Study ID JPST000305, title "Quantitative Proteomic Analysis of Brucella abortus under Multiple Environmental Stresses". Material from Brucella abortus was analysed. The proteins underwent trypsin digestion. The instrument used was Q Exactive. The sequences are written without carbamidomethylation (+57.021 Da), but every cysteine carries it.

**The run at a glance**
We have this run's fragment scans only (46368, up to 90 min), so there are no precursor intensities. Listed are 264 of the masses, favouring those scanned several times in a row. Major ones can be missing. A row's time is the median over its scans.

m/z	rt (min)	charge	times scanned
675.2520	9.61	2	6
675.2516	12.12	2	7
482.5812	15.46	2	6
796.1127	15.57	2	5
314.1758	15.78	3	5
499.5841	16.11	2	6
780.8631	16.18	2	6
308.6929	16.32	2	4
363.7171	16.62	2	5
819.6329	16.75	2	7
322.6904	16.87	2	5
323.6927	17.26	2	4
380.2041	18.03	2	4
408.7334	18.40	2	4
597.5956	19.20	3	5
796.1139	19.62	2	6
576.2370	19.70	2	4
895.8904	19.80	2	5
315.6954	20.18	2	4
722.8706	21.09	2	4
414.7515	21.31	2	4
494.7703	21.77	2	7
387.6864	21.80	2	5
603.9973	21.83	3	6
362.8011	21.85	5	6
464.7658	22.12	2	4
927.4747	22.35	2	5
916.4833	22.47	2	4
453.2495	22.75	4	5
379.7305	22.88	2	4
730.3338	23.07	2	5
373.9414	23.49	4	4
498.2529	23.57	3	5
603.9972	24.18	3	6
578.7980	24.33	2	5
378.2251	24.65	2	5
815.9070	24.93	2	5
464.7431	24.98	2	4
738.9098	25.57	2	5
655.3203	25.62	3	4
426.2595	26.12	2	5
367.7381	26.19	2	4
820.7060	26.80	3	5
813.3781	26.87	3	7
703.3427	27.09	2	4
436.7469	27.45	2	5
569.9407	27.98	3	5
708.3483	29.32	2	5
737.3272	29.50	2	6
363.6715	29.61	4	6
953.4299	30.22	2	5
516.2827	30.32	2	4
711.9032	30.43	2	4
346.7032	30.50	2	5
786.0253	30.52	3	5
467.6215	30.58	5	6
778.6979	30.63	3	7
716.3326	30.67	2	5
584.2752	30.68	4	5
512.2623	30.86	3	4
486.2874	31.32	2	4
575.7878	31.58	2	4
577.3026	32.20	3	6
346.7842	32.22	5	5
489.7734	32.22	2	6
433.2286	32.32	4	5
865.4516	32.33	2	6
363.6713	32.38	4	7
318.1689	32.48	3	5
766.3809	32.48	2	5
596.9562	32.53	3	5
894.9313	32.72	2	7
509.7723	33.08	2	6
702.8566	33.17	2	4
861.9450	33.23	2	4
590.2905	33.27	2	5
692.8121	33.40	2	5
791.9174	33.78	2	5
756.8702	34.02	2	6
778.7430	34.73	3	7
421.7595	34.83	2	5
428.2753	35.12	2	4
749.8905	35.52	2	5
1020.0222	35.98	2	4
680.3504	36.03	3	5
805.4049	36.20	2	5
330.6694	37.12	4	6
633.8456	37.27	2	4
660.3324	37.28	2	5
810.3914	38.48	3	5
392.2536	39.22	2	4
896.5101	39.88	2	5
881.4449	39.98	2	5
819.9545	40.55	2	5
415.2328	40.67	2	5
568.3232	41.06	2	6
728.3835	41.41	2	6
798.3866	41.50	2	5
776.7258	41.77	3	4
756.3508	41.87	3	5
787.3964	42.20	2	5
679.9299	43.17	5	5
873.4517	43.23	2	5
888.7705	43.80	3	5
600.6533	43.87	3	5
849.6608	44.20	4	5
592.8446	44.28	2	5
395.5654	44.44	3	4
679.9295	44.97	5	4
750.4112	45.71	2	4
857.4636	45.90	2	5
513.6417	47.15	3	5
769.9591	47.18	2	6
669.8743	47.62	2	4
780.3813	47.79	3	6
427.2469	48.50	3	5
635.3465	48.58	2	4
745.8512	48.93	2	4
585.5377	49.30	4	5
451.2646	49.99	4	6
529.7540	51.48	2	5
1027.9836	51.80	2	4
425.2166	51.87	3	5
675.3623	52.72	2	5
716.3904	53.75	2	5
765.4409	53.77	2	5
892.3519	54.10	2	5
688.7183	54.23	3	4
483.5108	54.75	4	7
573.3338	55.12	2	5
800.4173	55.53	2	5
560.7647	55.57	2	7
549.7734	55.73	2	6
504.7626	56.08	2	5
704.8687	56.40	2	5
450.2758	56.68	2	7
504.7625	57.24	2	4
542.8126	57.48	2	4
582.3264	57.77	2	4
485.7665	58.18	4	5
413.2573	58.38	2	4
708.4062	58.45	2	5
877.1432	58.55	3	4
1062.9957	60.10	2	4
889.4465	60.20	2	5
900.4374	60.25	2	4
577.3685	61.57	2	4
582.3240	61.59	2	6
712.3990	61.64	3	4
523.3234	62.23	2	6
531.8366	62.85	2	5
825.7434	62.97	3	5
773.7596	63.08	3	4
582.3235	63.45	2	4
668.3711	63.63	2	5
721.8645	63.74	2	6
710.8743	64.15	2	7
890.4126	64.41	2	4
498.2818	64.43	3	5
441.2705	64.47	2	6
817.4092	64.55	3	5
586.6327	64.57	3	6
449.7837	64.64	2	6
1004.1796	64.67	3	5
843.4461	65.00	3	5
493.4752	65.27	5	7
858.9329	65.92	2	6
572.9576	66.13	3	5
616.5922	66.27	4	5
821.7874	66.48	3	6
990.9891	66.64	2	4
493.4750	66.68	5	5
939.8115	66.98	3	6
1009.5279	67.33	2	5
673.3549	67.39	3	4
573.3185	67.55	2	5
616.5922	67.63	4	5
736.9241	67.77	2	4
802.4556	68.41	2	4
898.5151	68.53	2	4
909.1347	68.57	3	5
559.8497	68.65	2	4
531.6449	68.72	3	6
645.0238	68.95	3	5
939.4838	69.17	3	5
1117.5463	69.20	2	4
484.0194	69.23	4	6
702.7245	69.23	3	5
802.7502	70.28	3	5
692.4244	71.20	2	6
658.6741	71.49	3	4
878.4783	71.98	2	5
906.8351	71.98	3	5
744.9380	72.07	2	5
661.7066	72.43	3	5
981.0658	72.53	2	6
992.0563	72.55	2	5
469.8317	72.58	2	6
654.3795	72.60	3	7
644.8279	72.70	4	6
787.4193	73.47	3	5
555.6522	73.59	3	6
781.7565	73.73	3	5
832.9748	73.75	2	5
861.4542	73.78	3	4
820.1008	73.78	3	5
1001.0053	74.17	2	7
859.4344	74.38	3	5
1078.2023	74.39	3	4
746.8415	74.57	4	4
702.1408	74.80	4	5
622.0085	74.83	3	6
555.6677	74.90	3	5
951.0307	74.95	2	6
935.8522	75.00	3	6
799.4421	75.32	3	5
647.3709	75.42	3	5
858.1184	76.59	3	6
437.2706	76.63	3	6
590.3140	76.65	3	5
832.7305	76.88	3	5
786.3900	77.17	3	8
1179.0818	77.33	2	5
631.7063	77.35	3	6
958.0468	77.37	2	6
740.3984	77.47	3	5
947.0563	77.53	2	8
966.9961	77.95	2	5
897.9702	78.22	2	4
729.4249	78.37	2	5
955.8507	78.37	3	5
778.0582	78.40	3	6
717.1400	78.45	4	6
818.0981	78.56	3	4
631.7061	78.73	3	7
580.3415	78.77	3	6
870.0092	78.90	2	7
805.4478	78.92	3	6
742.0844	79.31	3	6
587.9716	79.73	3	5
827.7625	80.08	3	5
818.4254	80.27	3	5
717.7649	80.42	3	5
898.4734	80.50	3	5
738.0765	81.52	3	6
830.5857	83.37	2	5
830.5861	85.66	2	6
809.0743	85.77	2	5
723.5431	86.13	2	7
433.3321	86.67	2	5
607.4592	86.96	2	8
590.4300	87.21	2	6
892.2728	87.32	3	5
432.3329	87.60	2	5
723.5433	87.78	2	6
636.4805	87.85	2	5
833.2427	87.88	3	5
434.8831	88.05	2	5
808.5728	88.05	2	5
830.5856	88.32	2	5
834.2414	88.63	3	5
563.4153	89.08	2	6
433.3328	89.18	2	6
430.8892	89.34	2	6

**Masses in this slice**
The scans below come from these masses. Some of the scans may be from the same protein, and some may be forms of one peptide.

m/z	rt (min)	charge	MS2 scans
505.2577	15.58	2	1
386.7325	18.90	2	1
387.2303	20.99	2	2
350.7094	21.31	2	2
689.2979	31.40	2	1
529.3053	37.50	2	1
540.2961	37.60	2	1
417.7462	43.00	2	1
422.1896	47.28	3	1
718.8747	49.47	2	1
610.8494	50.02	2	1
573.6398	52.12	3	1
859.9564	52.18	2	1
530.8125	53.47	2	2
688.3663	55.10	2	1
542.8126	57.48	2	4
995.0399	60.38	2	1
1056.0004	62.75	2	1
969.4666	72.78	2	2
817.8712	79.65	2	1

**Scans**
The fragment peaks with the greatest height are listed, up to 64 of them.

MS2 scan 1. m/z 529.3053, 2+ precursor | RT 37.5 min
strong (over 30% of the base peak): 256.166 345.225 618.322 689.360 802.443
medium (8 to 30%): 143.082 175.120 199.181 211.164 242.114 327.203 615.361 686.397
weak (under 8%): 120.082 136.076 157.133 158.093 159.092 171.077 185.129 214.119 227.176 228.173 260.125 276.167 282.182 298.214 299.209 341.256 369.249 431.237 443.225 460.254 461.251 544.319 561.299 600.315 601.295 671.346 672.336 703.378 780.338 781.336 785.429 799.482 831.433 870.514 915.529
Potential peptides:
1. AAIIAGTDGIR, 0.99
From: Ribose-5-phosphate isomerase A (rpiA, Q57DB9)
Peak assignments: 689.360 = y7 | 802.443 = y8 | 618.322 = y6 | 256.166 = b3 | 345.225 = y3 | 199.181 = int. II-CO | 175.120 = y1 | 143.082 = b2 | 915.529 = y9 | 157.133 = int. AI-CO | 185.129 = int. AI | 561.299 = y5 | 227.176 = int. II | 369.249 = b4 | 671.346 = y7-H2O | 460.254 = y4 | 672.336 = y7-NH3 | 341.256 = a4 | 228.173 = a3 | 601.295 = y6-NH3 | 600.315 = y6-H2O | 298.214 = int. AII | 158.093 = y1-NH3 | 443.225 = y4-NH3
Likely co-fragmented peptide: STAIAALNAAR, charge 2, m/z 529.80; its peaks: 260.125 = b3 | 431.237 = y4 | 544.319 = y5 | 615.361 = y6 | 686.397 = y7 | 799.482 = y8 | 870.514 = y9

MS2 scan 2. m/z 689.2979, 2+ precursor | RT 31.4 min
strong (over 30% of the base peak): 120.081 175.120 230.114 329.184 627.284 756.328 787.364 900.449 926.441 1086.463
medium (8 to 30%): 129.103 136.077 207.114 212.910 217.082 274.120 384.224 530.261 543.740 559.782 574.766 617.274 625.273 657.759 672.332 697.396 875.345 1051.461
Potential peptides:
1. GSFCGLEHEADR, 0.99
From: Xylulose kinase (xylB, Q57EI3)
Peak assignments: 926.441 = y8 | 120.081 = immonium F | 1086.463 = y9 | 175.120 = y1 | 756.328 = y6 | 627.284 = y5 | 274.120 = b3-H2O | 543.740 = y9^2 | 617.274 = y10^2

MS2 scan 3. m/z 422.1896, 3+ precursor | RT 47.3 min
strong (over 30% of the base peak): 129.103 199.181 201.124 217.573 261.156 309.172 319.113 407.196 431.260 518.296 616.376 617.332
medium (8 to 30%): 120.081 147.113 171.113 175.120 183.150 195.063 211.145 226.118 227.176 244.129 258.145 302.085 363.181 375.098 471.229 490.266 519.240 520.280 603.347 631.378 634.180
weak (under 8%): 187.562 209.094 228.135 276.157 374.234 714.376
Potential peptides: not identified

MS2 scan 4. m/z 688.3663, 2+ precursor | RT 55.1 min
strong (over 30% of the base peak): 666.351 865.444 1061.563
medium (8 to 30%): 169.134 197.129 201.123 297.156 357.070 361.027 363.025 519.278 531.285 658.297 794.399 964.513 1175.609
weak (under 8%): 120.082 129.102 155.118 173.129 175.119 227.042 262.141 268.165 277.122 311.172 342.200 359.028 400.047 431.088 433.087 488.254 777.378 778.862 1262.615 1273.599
Potential peptides:
1. ISNPVAQFSGLDK, 0.99
From: DUF2155 domain-containing protein (BruAb1_0915, Q57DK5)
Peak assignments: 1061.563 = y10 | 865.444 = y8 | 666.351 = y6 | 964.513 = y9 | 531.285 = y10^2 | 169.134 = int. PV-CO | 794.399 = y7 | 519.278 = y5 | 201.123 = b2 | 197.129 = int. PV | 297.156 = b3-H2O | 1175.609 = y11 | 262.141 = y2 | 120.082 = immonium F | 129.102 = y1-H2O | 311.172 = int. NPV | 268.165 = int. PVA | 777.378 = y7-NH3 | 173.129 = a2

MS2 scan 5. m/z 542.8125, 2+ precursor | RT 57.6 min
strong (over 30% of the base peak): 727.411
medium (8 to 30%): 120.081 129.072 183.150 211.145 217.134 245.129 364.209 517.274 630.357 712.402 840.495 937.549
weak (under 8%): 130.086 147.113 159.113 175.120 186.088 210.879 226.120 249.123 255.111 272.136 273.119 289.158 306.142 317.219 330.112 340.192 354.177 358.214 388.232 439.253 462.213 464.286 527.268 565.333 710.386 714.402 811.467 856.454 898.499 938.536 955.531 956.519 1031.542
Potential peptides:
1. FPLPIEVNR, 0.99
From: Ribose-5-phosphate isomerase A (rpiA, Q57DB9)
Peak assignments: 727.411 = y6 | 245.129 = b2 | 840.495 = y7 | 183.150 = int. PL-CO | 217.134 = a2 | 364.209 = y6^2 | 120.081 = immonium F | 517.274 = y4 | 211.145 = int. PL | 630.357 = y5 | 937.549 = y8 | 175.120 = y1 | 388.232 = y3 | 710.386 = y6-NH3 | 358.214 = b3 | 272.136 = y2-NH3 | 439.253 = int. PIEV
Likely co-fragmented peptide: GAGSVFTFGIK, charge 2, m/z 542.30; its peaks: 147.113 = y1 | 186.088 = b3 | 273.119 = b4 | 317.219 = y3 | 464.286 = y4 | 565.333 = y5 | 712.402 = y6 | 811.467 = y7 | 898.499 = y8 | 955.531 = y9

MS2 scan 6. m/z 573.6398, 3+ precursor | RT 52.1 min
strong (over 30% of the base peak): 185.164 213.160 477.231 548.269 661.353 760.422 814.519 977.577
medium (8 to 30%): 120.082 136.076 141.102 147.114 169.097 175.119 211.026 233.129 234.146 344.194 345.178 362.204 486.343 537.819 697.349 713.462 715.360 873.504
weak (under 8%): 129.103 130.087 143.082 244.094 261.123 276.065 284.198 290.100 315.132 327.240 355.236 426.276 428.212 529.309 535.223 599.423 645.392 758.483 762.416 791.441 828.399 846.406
Potential peptides:
1. IVAAASDSMIVIADQSK, 0.99
From: Ribose-5-phosphate isomerase A (rpiA, Q57DB9)
Peak assignments: 185.164 = a2 | 661.353 = y6 | 548.269 = y5 | 760.422 = y7 | 477.231 = y4 | 213.160 = b2 | 715.360 = b8 | 697.349 = b8-H2O | 873.504 = y8 | 362.204 = y3 | 234.146 = y2 | 344.194 = y3-H2O | 147.114 = y1 | 345.178 = y3-NH3 | 284.198 = b3 | 846.406 = b9 | 244.094 = int. DQ | 129.103 = y1-H2O | 355.236 = b4 | 143.082 = int. AA | 130.087 = y1-NH3 | 426.276 = b5 | 290.100 = int. SDS | 828.399 = b9-H2O | 428.212 = int. IADQ | 327.240 = a4 | 315.132 = int. ADQ
Likely co-fragmented peptide: APYTNILVVR, charge 2, m/z 573.34; its peaks: 169.097 = b2 | 175.119 = y1 | 486.343 = y4 | 599.423 = y5 | 814.519 = y7 | 977.577 = y8

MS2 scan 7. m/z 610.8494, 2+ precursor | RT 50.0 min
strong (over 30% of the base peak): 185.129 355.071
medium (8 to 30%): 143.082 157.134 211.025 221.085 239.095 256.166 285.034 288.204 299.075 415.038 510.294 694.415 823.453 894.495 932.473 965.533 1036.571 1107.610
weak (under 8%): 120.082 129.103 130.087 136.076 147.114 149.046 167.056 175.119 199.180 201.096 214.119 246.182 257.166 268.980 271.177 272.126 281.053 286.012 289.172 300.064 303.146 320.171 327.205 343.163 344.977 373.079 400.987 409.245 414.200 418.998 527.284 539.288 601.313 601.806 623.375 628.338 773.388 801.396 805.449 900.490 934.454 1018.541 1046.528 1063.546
Potential peptides:
1. IAAAAEALTYVK, 0.99
From: Ribose-5-phosphate isomerase A (rpiA, Q57DB9)
Peak assignments: 185.129 = b2 | 1036.571 = y10 | 157.134 = a2 | 894.495 = y8 | 256.166 = b3 | 965.533 = y9 | 1107.610 = y11 | 823.453 = y7 | 694.415 = y6 | 510.294 = y4 | 409.245 = y3 | 214.119 = int. AAA | 623.375 = y5 | 246.182 = y2 | 147.114 = y1 | 327.205 = b4 | 272.126 = int. AAE | 343.163 = int. AAAE | 527.284 = b6 | 130.087 = y1-NH3 | 136.076 = immonium Y | 129.103 = y1-H2O | 805.449 = y7-H2O

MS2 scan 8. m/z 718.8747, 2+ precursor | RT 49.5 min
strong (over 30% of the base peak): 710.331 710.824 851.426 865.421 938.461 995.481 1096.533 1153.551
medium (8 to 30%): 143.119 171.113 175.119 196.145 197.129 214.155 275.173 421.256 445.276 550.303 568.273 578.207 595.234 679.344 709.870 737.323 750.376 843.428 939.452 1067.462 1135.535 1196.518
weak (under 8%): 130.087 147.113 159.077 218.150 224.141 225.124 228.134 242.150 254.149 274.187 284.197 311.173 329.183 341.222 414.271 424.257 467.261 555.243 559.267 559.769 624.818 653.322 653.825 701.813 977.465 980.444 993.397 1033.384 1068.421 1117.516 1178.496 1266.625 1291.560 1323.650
Potential peptides:
1. LGIGTGSTAEEFVR, 0.99
From: Ribose-5-phosphate isomerase A (rpiA, Q57DB9)
Peak assignments: 1153.551 = y11 | 995.481 = y9 | 1096.533 = y10 | 938.461 = y8 | 851.426 = y7 | 750.376 = y6 | 1135.535 = y11-H2O | 679.344 = y5 | 171.113 = b2 | 550.303 = y4 | 568.273 = y11-H2O^2 | 175.119 = y1 | 143.119 = a2 | 421.256 = y3 | 709.870 = p-H2O^2 | 228.134 = int. GIG | 1323.650 = y13 | 653.825 = y13-NH3^2 | 624.818 = y12-H2O^2 | 274.187 = y2 | 329.183 = int. GIGT | 159.077 = int. GT | 341.222 = b4 | 1266.625 = y12 | 284.197 = b3 | 424.257 = b5-H2O | 977.465 = y9-H2O | 653.322 = y13-H2O^2

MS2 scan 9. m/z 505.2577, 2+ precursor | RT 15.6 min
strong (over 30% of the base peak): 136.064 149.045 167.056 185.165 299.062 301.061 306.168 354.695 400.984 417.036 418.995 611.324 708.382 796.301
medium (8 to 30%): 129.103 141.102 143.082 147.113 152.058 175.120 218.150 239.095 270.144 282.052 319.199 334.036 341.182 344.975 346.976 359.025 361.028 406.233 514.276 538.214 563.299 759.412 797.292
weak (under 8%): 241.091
Potential peptides:
1. SDVPPPNQR, 0.75
From: DUF2155 domain-containing protein (BruAb1_0915, Q57DK5), if the peptide is right
Peak assignments: 708.382 = y6 | 306.168 = y5^2 | 354.695 = y6^2 | 611.324 = y5 | 514.276 = y4 | 175.120 = y1

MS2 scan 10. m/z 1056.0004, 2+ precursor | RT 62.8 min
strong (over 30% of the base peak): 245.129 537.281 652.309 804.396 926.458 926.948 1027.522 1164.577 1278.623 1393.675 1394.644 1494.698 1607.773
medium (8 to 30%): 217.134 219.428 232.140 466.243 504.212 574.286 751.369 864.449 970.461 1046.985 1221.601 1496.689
Potential peptides:
1. DGSPFLTDGGHYIVDASFGR, 0.99
From: Ribose-5-phosphate isomerase A (rpiA, Q57DB9)
Peak assignments: 1494.698 = y14 | 1278.623 = y12 | 537.281 = y5 | 926.458 = y17^2 | 1393.675 = y13 | 1027.522 = y9 | 652.309 = y6 | 245.129 = int. PF | 804.396 = y15^2 | 1607.773 = y15 | 1164.577 = y10 | 1046.985 = p-H2O^2 | 864.449 = y8 | 751.369 = y7 | 504.212 = b5 | 217.134 = int. PF-CO | 1221.601 = y11 | 466.243 = y4 | 574.286 = y10-NH3^2 | 232.140 = y2

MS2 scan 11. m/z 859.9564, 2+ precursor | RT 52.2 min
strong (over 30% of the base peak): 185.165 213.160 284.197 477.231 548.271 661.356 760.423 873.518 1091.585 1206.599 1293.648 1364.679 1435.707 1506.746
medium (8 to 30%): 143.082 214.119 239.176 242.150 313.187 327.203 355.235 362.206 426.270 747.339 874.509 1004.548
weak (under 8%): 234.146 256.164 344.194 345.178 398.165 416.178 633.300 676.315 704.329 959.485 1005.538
Same neutral mass as scan 6, at another charge and at about the same time. Recurring here: that scan's b5, y2, y3, y4, y5, y6, y7 and y8.
Potential peptides:
1. IVAAASDSMIVIADQSK, 0.99
From: Ribose-5-phosphate isomerase A (rpiA, Q57DB9)
Peak assignments: 185.165 = a2 | 213.160 = b2 | 1293.648 = y12 | 284.197 = b3 | 548.271 = y5 | 661.356 = y6 | 760.423 = y7 | 1364.679 = y13 | 1091.585 = y10 | 1506.746 = y15 | 477.231 = y4 | 1206.599 = y11 | 873.518 = y8 | 1435.707 = y14 | 355.235 = b4 | 242.150 = int. VAA | 362.206 = y3 | 313.187 = int. VAAA | 214.119 = int. AAA | 1004.548 = y9 | 143.082 = int. AA | 426.270 = b5 | 959.485 = b10 | 234.146 = y2 | 344.194 = y3-H2O | 345.178 = y3-NH3

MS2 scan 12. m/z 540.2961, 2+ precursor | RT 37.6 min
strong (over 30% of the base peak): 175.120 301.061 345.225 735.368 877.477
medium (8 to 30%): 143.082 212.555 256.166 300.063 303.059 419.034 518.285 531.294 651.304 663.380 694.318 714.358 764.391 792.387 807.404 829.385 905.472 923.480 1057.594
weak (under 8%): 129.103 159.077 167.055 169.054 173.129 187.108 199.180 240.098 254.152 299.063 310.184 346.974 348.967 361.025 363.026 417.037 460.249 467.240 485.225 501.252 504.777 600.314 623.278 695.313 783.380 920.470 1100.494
Against scan 1, this peptide measures about 21.98 Da heavier. Shared peaks include that scan's b2, b3, y1 and y3.
Potential peptides:
1. AAIIAGTDGIR plus a sodium ion in place of a proton (+21.982 Da), site not determined, 0.90
From: Ribose-5-phosphate isomerase A (rpiA, Q57DB9)
Peak assignments: 735.368 = b8 | 345.225 = y3 | 175.120 = y1 | 877.477 = a10 | 694.318 = y7-NH3 | 143.082 = b2 | 807.404 = y8-NH3 | 256.166 = b3 | 531.294 = p-H2O^2 | 905.472 = b10 | 792.387 = b9 | 764.391 = a9 | 504.777 = y10^2 | 460.249 = y9-H2O^2 | 623.278 = y6-NH3 | 159.077 = int. GT

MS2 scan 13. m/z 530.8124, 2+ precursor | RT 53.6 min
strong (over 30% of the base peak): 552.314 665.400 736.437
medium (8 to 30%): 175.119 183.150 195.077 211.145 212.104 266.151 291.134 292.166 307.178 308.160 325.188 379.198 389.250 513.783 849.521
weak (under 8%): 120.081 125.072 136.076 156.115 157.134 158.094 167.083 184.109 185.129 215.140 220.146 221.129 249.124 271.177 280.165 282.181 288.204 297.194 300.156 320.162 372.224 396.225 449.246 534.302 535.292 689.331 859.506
Potential peptides:
1. NPLAIYTLR, 0.99
From: Transport permease protein (rfbD, Q57EK5)
Peak assignments: 736.437 = y6 | 665.400 = y5 | 552.314 = y4 | 849.521 = y7 | 308.160 = b3-NH3 | 325.188 = b3 | 183.150 = int. PL-CO | 175.119 = y1 | 212.104 = b2 | 211.145 = int. PL | 195.077 = b2-NH3 | 389.250 = y3 | 307.178 = b3-H2O | 379.198 = b4-NH3 | 282.181 = int. PLA | 535.292 = y4-NH3 | 396.225 = b4 | 184.109 = a2 | 185.129 = int. LA | 157.134 = int. LA-CO | 136.076 = immonium Y | 271.177 = y2-NH3 | 372.224 = y3-NH3 | 288.204 = y2 | 215.140 = int. TL | 534.302 = y4-H2O | 297.194 = a3 | 158.094 = y1-NH3

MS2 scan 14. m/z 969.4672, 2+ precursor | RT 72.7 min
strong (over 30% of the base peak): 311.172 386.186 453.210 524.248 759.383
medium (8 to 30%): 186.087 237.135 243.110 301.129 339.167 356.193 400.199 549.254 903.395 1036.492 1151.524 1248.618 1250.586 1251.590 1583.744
Potential peptides:
1. QGGLNAFVDYNPIYHVM, 0.99
From: Transport permease protein (rfbD, Q57EK5)
Peak assignments: 524.248 = b6-NH3 | 386.186 = y3 | 453.210 = b5-NH3 | 759.383 = y6 | 1251.590 = y10 isotope | 243.110 = b3 | 237.135 = int. HV | 1151.524 = y9 | 301.129 = int. YH | 549.254 = y4 | 1250.586 = y10 | 186.087 = b2 | 400.199 = int. YHV | 1036.492 = y8 | 356.193 = b4 | 339.167 = b4-NH3

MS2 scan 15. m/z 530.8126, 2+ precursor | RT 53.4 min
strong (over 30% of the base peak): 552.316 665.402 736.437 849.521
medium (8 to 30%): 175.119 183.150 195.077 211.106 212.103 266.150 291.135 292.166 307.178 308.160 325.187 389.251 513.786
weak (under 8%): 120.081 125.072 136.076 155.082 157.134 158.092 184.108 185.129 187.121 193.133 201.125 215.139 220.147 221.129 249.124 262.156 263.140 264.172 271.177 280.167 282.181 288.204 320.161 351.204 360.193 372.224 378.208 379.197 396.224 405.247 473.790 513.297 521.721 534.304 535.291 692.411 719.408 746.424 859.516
The same precursor as scan 13 and at about the same time. Shared peaks include scan 13's b4, y1, y2, y3, y4, y5, y6 and y7.
Potential peptides:
1. NPLAIYTLR, 0.99
From: Transport permease protein (rfbD, Q57EK5)
Peak assignments: 736.437 = y6 | 552.316 = y4 | 665.402 = y5 | 849.521 = y7 | 308.160 = b3-NH3 | 175.119 = y1 | 325.187 = b3 | 212.103 = b2 | 195.077 = b2-NH3 | 389.251 = y3 | 307.178 = b3-H2O | 379.197 = b4-NH3 | 157.134 = int. LA-CO | 282.181 = int. PLA | 396.224 = b4 | 271.177 = y2-NH3 | 184.108 = a2 | 535.291 = y4-NH3 | 185.129 = int. LA | 288.204 = y2 | 372.224 = y3-NH3 | 158.092 = y1-NH3 | 473.790 = y8^2 | 136.076 = immonium Y | 215.139 = int. TL | 534.304 = y4-H2O | 719.408 = y6-NH3

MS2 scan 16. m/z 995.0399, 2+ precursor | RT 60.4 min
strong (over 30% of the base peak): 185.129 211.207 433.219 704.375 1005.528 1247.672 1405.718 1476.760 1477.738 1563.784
Potential peptides:
1. LALQSAGTEITSLTAVGGGSR, 0.90
From: Xylulose kinase (xylB, Q57EI3)
Peak assignments: 1005.528 = y11 | 1563.784 = y17 | 433.219 = y5 | 1476.760 = y16 | 1405.718 = y15 | 704.375 = y8 | 185.129 = b2 | 1247.672 = y13

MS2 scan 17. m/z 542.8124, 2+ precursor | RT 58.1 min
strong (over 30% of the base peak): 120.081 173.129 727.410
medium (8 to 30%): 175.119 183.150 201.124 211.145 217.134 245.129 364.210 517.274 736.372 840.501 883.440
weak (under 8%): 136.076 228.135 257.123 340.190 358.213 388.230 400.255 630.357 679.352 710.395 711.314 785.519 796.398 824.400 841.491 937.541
The same precursor as scan 5. Shared peaks include scan 5's y1, y3, y4, y5, y6, y6^2, y7 and y8.
Potential peptides:
1. FPLPIEVNR, 0.99
From: Ribose-5-phosphate isomerase A (rpiA, Q57DB9)
Peak assignments: 727.410 = y6 | 120.081 = immonium F | 245.129 = b2 | 217.134 = a2 | 364.210 = y6^2 | 183.150 = int. PL-CO | 840.501 = y7 | 211.145 = int. PL | 517.274 = y4 | 175.119 = y1 | 630.357 = y5 | 937.541 = y8 | 388.230 = y3 | 358.213 = b3

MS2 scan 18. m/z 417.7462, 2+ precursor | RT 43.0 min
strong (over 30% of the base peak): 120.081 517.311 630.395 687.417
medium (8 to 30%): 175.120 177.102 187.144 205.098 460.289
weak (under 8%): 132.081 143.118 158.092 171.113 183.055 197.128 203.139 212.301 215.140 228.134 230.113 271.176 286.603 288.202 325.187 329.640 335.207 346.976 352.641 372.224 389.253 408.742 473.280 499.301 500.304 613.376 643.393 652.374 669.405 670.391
Potential peptides:
1. FGLGATIR, 0.99
From: Ribose-5-phosphate isomerase A (rpiA, Q57DB9)
Peak assignments: 517.311 = y5 | 120.081 = immonium F | 687.417 = y7 | 630.395 = y6 | 205.098 = b2 | 175.120 = y1 | 460.289 = y4 | 177.102 = a2 | 187.144 = int. TI-CO | 389.253 = y3 | 215.140 = int. TI | 271.176 = y2-NH3 | 171.113 = int. GL | 143.118 = int. GL-CO | 372.224 = y3-NH3 | 230.113 = int. GAT | 288.202 = y2 | 335.207 = y7-H2O^2 | 670.391 = y7-NH3 | 499.301 = y5-H2O | 158.092 = y1-NH3 | 197.128 = int. TI-H2O | 408.742 = p-H2O^2 | 228.134 = int. GLG | 669.405 = y7-H2O

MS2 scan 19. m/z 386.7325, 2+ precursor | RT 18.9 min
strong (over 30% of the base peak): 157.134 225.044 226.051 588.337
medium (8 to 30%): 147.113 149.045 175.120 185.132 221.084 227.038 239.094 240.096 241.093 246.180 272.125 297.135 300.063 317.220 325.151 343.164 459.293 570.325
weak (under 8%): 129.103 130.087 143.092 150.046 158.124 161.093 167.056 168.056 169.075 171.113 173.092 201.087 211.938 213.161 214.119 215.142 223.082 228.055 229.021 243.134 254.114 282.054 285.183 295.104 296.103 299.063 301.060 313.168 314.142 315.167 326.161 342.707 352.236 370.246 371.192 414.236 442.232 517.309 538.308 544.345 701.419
Potential peptides:
1. AIEAAAVK, 0.95
From: Ribose-5-phosphate isomerase A (rpiA, Q57DB9)
Peak assignments: 157.134 = a2 | 588.337 = y6 | 343.164 = int. EAAA | 459.293 = y5 | 246.180 = y2 | 272.125 = int. EAA | 147.113 = y1 | 570.325 = y6-H2O | 317.220 = y3 | 254.114 = int. EAA-H2O | 129.103 = y1-H2O | 214.119 = int. AAA | 130.087 = y1-NH3 | 701.419 = y7 | 370.246 = y4-H2O

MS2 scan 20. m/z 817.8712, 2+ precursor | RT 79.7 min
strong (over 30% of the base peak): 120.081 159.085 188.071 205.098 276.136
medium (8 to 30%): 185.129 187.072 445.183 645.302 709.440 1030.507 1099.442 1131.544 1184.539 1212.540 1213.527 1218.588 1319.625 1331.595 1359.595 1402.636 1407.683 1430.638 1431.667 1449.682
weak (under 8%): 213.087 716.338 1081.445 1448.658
Potential peptides: no peptide assigned

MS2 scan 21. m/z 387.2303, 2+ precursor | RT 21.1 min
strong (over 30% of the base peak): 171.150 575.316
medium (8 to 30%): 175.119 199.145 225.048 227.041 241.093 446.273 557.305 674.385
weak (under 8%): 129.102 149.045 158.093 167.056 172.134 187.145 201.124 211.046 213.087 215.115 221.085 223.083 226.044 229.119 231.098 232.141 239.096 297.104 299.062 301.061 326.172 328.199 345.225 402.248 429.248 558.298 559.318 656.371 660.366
Potential peptides:
1. VVETLGR, 0.99
From: Ribose-5-phosphate isomerase A (rpiA, Q57DB9)
Peak assignments: 575.316 = y5 | 171.150 = a2 | 446.273 = y4 | 674.385 = y6 | 557.305 = y5-H2O | 199.145 = b2 | 175.119 = y1 | 232.141 = y2 | 215.115 = y2-NH3 | 345.225 = y3 | 158.093 = y1-NH3 | 328.199 = y3-NH3 | 229.119 = int. VE | 213.087 = int. ET-H2O | 201.124 = int. VE-CO | 656.371 = y6-H2O | 231.098 = int. ET | 429.248 = y4-NH3

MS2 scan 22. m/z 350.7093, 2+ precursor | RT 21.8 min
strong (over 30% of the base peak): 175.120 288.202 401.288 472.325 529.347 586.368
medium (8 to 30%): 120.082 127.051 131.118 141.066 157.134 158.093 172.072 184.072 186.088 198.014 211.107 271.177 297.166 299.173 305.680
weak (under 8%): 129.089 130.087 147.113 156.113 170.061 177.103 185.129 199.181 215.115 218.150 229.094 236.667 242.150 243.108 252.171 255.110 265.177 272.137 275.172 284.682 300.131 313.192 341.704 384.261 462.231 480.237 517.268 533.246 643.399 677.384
Potential peptides:
1. GGGGALLR, 0.99
From: Ribose-5-phosphate isomerase A (rpiA, Q57DB9)
Peak assignments: 401.288 = y3 | 586.368 = y6 | 529.347 = y5 | 288.202 = y2 | 175.120 = y1 | 472.325 = y4 | 271.177 = y2-NH3 | 172.072 = b3 | 158.093 = y1-NH3 | 157.134 = int. AL-CO | 299.173 = int. GGAL | 186.088 = int. GGA | 242.150 = int. GAL | 384.261 = y3-NH3 | 229.094 = b4 | 272.137 = a5 | 300.131 = b5 | 243.108 = int. GGGA | 341.704 = p-H2O^2 | 265.177 = y5^2 | 236.667 = y4^2 | 185.129 = int. AL

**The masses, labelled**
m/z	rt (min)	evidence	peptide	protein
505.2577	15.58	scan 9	SDVPPPNQR (uncertain)	DUF2155 domain-containing protein (Q57DK5), if the peptide is right
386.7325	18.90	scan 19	AIEAAAVK	rpiA
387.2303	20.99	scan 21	VVETLGR	rpiA
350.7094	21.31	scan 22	GGGGALLR	rpiA
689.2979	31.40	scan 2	GSFCGLEHEADR	xylB
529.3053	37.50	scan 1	AAIIAGTDGIR	rpiA
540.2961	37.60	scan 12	AAIIAGTDGIR, carrying a sodium ion in place of a proton (+21.982 Da) at an undetermined site	rpiA
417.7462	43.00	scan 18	FGLGATIR	rpiA
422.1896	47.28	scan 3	unknown	-
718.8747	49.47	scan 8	LGIGTGSTAEEFVR	rpiA
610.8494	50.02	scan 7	IAAAAEALTYVK	rpiA
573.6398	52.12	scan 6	IVAAASDSMIVIADQSK	rpiA
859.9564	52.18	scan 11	IVAAASDSMIVIADQSK	rpiA
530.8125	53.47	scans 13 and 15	NPLAIYTLR	rfbD
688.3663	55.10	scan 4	ISNPVAQFSGLDK	DUF2155 domain-containing protein (Q57DK5)
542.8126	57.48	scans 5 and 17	FPLPIEVNR	rpiA
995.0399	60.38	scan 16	LALQSAGTEITSLTAVGGGSR	xylB
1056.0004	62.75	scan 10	DGSPFLTDGGHYIVDASFGR	rpiA
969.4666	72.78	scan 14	QGGLNAFVDYNPIYHVM	rfbD
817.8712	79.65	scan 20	unknown	-

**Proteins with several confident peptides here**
- Scans 1, 5, 6, 7, 8, 10, 11, 12, 17, 18, 19, 21 and 22: 10 peptides of Ribose-5-phosphate isomerase A (rpiA, Q57DB9). These scans cover residues 9-20, 25-38, 98-105, 108-156, 169-188 and 217-227 of its 232 residues.
- Scans 2 and 16: 2 peptides of Xylulose kinase (xylB, Q57EI3). These scans cover residues 348-359 and 379-399 of its 483 residues.
- Scans 13, 14 and 15: 2 peptides of Transport permease protein (rfbD, Q57EK5). These scans cover residues 100-108 and 197-213 of its 260 residues.